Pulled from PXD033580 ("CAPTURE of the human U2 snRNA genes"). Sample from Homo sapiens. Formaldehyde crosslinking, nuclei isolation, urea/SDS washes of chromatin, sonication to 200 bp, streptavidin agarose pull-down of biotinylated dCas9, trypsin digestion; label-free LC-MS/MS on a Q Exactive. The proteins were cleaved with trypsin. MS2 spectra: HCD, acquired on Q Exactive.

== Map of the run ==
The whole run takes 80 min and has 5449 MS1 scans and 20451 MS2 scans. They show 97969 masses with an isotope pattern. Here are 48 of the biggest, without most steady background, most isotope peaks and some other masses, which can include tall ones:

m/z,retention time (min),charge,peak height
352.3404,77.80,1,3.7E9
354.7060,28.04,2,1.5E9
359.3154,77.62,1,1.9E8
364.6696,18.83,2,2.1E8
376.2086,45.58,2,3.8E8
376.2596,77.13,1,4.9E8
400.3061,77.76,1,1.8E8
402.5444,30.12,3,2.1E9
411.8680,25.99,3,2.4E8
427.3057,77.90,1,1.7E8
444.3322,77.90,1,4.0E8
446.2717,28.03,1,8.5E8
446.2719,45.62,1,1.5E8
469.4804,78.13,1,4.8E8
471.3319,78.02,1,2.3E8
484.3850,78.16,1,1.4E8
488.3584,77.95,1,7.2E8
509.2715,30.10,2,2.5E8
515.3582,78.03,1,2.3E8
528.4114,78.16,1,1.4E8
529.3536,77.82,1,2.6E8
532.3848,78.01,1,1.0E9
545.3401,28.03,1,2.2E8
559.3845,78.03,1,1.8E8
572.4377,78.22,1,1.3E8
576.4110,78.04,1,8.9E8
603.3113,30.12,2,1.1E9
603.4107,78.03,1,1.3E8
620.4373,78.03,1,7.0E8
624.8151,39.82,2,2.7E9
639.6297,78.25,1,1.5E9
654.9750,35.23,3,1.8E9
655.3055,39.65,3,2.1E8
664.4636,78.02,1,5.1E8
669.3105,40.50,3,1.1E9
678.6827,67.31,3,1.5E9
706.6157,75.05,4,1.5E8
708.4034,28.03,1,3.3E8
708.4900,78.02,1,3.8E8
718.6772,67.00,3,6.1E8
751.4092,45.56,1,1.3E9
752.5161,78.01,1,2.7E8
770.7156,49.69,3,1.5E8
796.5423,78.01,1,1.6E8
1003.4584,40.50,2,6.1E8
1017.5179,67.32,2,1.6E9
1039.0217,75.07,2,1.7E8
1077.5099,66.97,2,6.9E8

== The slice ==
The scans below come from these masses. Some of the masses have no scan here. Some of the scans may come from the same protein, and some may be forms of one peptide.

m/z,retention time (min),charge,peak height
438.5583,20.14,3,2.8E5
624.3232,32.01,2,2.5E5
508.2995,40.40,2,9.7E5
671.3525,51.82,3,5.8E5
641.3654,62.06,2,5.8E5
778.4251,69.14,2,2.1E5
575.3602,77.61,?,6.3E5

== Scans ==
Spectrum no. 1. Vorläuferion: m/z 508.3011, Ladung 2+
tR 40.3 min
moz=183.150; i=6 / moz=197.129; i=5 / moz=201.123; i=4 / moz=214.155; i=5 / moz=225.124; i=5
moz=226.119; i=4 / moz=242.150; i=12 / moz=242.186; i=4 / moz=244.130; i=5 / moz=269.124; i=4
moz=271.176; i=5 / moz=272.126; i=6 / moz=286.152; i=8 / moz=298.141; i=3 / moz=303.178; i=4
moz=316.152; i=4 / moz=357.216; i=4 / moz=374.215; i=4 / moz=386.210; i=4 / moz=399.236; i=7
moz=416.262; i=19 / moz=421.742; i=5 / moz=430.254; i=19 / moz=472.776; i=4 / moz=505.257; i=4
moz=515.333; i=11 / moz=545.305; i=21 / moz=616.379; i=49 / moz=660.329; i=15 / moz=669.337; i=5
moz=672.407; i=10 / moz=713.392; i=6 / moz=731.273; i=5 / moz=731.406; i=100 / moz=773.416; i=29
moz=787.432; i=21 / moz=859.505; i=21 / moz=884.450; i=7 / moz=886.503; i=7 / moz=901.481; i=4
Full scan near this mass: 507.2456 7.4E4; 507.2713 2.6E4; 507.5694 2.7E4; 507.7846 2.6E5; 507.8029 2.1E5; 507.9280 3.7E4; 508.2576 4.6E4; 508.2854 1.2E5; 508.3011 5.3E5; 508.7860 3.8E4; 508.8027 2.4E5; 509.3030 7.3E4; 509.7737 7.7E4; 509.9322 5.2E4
Assignment: (carb)-IKDTVLQR (90%)
From: Trifunctional purine biosynthetic protein adenosine-3 (GART, P22102)
Peak labels:
- y(6)+, 731.41
- y(5)+, 616.38
- y(7)+, 859.51
- y(7)++, 430.25
- y(3)+, 416.26
- LQ internal, 242.15
- y(4)+, 515.33
- y(2)-NH3+, 286.15
- y(3)-NH3+, 399.24
- y(6)-H2O+, 713.39
- y(7)-NH3++, 421.74
- KD internal, 244.13
- LQ-CO internal, 214.16
- TV internal, 201.12
- y(2)+, 303.18
- DTV internal, 316.15
- b(6)++, 357.22
- DTV-H2O internal, 298.14

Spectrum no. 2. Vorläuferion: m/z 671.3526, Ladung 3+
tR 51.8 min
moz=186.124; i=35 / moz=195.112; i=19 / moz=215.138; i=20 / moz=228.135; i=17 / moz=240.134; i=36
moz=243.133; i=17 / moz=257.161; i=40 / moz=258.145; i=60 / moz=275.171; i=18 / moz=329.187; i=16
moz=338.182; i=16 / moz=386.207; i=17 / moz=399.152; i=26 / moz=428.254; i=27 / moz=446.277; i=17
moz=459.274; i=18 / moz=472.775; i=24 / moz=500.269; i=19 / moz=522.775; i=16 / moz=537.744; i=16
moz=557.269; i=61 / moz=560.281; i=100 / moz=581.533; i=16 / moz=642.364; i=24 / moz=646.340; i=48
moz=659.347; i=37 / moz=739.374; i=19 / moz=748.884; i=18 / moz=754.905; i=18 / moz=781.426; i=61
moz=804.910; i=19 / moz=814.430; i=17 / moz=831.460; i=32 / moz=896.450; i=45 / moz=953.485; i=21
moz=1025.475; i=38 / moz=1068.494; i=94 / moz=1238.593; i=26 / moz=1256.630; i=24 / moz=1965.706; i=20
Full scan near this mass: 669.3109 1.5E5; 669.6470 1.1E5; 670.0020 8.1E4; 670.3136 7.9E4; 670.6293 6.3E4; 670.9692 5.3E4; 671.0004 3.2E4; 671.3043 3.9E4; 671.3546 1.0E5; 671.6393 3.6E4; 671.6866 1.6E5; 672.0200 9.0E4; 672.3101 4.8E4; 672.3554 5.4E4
Assignment: (carb)-EDLRLPEGDLGKEIEQK (80%); else none of these (20%)
From: Eukaryotic translation initiation factor 5A-1 (EIF5A, P63241) (or a close relative), if the peptide is right
Peak labels:
- b(9)+, 1068.49
- b(4)+, 557.27
- y(2)-NH3+, 258.15
- y(5)+, 646.34
- b(7)+, 896.45
- y(2)-H2O+, 257.16
- GK internal, 186.12
- y(7)+, 831.46
- LGKE internal, 428.25
- b(11)+, 1238.59
- PEGD internal, 399.15
- y(8)++, 472.78
- EI-CO internal, 215.14
- b(13)-H2O++, 739.37
- b(14)++, 804.91
- y(4)-NH3+, 500.27
- y(2)+, 275.17
- y(3)-H2O+, 386.21
- y(7)-NH3+, 814.43
- EI internal, 243.13

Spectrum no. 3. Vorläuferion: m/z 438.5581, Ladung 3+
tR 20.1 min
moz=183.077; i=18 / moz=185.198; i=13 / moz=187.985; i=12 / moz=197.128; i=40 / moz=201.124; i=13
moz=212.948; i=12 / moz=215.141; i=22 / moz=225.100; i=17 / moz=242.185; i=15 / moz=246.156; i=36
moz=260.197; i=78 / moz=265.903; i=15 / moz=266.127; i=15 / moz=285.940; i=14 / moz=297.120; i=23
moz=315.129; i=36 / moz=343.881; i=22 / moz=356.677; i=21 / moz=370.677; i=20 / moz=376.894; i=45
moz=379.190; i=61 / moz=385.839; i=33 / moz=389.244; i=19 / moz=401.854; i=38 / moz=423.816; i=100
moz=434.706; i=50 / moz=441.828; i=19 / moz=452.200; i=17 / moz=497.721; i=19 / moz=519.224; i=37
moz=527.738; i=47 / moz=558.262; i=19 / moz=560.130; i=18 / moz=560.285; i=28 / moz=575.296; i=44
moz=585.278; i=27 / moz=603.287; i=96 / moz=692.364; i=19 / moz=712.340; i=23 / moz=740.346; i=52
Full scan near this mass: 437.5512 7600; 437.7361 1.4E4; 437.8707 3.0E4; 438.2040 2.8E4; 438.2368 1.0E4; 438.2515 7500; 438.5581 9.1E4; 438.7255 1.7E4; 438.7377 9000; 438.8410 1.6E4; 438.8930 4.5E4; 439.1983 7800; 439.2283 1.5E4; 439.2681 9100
Assignment: unknown

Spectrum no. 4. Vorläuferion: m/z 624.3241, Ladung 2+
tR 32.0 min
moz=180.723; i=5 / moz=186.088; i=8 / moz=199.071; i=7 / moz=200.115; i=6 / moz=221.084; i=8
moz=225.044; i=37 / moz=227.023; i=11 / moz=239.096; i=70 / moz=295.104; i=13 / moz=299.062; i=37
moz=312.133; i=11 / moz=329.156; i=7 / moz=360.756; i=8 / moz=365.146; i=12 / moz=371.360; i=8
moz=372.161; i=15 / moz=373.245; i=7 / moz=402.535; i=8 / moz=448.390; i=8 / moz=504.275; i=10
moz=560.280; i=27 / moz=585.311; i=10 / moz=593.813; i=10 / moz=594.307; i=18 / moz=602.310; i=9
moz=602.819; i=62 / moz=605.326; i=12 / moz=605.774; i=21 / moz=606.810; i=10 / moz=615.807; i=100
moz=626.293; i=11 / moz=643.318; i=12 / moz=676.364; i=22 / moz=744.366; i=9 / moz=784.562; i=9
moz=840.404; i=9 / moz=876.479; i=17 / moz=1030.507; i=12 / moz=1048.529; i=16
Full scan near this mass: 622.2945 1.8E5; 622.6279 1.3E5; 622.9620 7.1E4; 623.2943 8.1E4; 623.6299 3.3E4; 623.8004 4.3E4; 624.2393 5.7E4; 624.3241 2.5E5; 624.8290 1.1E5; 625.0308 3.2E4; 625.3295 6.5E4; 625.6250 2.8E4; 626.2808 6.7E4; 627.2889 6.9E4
Assignment: (carb)-RGDTVATLSER (85%); else none of these (15%)
From: Trifunctional purine biosynthetic protein adenosine-3 (GART, P22102)
Peak labels:
- prec-NH3++, 615.81
- y(6)+, 676.36
- y(8)+, 876.48
- y(10)+, 1048.53
- b(3)+, 372.16
- b(6)+, 643.32
- y(5)+, 605.33
- b(6)-NH3+, 626.29
- y(4)+, 504.28
- b(7)+, 744.37
- b(1)+, 200.12

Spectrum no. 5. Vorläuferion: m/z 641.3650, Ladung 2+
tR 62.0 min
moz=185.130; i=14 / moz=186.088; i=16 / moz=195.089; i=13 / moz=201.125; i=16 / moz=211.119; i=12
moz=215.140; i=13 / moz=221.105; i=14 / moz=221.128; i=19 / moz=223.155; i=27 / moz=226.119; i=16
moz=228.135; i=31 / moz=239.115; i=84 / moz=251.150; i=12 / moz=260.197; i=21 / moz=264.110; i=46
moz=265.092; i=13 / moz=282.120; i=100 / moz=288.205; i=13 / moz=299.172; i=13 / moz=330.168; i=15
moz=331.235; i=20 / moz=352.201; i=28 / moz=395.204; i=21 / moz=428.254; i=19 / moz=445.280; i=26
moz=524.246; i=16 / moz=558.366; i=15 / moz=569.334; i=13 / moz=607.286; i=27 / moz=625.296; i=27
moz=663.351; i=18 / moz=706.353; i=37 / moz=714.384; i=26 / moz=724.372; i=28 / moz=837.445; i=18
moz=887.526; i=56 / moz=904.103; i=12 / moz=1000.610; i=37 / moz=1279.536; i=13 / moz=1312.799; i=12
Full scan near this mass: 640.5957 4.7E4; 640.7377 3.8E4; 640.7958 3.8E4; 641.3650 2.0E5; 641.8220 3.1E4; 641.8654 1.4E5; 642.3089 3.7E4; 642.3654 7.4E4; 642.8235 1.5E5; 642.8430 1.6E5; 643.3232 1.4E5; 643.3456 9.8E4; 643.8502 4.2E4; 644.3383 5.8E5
Assignment: (carb)-THIETVINALK (90%)
From: AP-2 complex subunit alpha-2 (AP2A2, O94973)
Peak labels:
- b(2)+, 282.12
- y(8)+, 887.53
- b(2)-H2O+, 264.11
- y(9)+, 1000.61
- b(6)-H2O+, 706.35
- IN internal, 228.14
- b(6)+, 724.37
- b(5)+, 625.30
- HI-CO internal, 223.16
- b(5)-H2O+, 607.29
- y(4)+, 445.28
- b(3)+, 395.20
- y(2)+, 260.20
- y(3)+, 331.24
- y(4)-NH3+, 428.25
- b(7)+, 837.45
- b(4)+, 524.25
- TV internal, 201.13
- NA internal, 186.09
- ETV internal, 330.17
- y(5)+, 558.37
- AL internal, 185.13
- INA internal, 299.17
- y(10)++, 569.33
- HI internal, 251.15

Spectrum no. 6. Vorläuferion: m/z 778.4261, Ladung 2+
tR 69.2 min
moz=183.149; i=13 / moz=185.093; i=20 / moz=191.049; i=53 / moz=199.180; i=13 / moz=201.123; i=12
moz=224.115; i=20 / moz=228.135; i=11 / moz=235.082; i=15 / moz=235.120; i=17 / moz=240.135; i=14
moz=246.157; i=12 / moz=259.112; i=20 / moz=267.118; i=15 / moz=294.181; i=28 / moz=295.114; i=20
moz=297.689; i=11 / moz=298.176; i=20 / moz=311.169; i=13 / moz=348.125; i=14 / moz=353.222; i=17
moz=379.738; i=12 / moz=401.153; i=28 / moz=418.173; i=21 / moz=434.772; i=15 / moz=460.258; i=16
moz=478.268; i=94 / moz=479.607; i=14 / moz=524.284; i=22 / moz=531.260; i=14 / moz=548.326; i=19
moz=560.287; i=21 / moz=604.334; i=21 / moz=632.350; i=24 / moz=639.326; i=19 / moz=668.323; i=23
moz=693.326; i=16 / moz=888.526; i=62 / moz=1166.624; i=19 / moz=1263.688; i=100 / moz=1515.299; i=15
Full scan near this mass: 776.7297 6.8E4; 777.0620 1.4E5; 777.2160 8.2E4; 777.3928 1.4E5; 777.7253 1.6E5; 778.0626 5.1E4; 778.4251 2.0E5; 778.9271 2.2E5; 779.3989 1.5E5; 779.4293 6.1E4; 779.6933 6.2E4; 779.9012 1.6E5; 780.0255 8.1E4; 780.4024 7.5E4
Assignment: (carb)-M(ox)LNIHPSLLPSFK (90%)
From: Trifunctional purine biosynthetic protein adenosine-3 (GART, P22102)
Peak labels:
- y(4)+, 478.27
- y(8)+, 888.53
- b(1)+, 191.05
- y(2)+, 294.18
- b(3)-NH3+, 401.15
- b(5)+, 668.32
- b(3)+, 418.17
- PSL internal, 298.18
- y(4)-H2O+, 460.26
- b(4)+, 531.26
- b(2)-CH4SO+, 240.14

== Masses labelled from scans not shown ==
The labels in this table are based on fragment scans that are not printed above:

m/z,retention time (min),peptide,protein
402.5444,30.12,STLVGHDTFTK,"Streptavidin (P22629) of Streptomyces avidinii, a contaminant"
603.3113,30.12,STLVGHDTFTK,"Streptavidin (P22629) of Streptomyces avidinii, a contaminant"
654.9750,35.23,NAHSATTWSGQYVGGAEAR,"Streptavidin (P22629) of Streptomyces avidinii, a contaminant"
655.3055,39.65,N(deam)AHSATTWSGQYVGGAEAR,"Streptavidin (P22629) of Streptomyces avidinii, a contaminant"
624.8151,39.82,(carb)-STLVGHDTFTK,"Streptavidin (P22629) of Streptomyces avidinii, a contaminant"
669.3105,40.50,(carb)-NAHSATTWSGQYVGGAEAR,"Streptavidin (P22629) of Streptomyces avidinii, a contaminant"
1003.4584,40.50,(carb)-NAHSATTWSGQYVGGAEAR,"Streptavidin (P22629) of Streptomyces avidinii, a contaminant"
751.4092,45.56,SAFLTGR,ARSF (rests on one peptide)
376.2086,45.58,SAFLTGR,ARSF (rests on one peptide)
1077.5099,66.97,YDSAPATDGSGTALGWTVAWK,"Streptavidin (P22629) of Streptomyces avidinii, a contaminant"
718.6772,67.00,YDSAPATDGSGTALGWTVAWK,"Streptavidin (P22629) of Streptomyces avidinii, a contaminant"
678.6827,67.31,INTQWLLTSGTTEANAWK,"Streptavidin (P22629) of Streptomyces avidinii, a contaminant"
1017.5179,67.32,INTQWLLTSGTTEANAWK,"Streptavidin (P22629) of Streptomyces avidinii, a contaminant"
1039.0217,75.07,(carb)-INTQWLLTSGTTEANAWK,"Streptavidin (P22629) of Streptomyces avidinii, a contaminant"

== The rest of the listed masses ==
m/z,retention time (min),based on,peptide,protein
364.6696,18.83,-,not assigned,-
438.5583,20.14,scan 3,not assigned,-
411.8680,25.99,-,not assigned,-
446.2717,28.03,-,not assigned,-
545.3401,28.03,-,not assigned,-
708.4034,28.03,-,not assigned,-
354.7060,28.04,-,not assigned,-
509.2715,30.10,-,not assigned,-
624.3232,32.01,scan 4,(carb)-RGDTVATLSER,GART
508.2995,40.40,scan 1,(carb)-IKDTVLQR,GART
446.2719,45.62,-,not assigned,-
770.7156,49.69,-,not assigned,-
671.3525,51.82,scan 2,(carb)-EDLRLPEGDLGKEIEQK (uncertain),"EIF5A (or a close relative), if the peptide is right"
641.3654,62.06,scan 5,(carb)-THIETVINALK,AP2A2
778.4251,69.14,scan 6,(carb)-M(ox)LNIHPSLLPSFK,GART
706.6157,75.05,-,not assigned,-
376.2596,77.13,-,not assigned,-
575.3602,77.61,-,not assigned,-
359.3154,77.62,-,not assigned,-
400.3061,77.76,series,"probably an ethoxylated polymer, in a series 44.026 Da apart in neutral mass",-
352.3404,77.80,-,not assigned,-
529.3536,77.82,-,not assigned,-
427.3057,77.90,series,"probably an ethoxylated polymer, in a series 44.026 Da apart in neutral mass",-
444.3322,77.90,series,"probably an ethoxylated polymer, in a series 44.026 Da apart in neutral mass",-
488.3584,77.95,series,"probably an ethoxylated polymer, in a series 44.026 Da apart in neutral mass",-
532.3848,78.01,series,"probably an ethoxylated polymer, in a series 44.026 Da apart in neutral mass",-
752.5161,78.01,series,"probably an ethoxylated polymer, in a series 44.026 Da apart in neutral mass",-
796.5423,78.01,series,"probably an ethoxylated polymer, in a series 44.026 Da apart in neutral mass",-
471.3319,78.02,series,"probably an ethoxylated polymer, in a series 44.026 Da apart in neutral mass",-
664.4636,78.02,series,"probably an ethoxylated polymer, in a series 44.026 Da apart in neutral mass",-
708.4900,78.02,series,"probably an ethoxylated polymer, in a series 44.026 Da apart in neutral mass",-
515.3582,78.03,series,"probably an ethoxylated polymer, in a series 44.026 Da apart in neutral mass",-
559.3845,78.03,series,"probably an ethoxylated polymer, in a series 44.026 Da apart in neutral mass",-
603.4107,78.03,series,"probably an ethoxylated polymer, in a series 44.026 Da apart in neutral mass",-
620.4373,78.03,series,"probably an ethoxylated polymer, in a series 44.026 Da apart in neutral mass",-
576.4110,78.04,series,"probably an ethoxylated polymer, in a series 44.026 Da apart in neutral mass",-
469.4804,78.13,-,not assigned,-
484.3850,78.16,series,"probably an ethoxylated polymer, in a series 44.026 Da apart in neutral mass",-
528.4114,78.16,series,"probably an ethoxylated polymer, in a series 44.026 Da apart in neutral mass",-
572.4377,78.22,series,"probably an ethoxylated polymer, in a series 44.026 Da apart in neutral mass",-
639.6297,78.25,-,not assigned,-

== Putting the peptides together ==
- Scans 1, 4 and 6: 3 peptides of Trifunctional purine biosynthetic protein adenosine-3 (GART, P22102). These scans cover residues 250-257, 911-923 and 965-975 of its 1010 residues.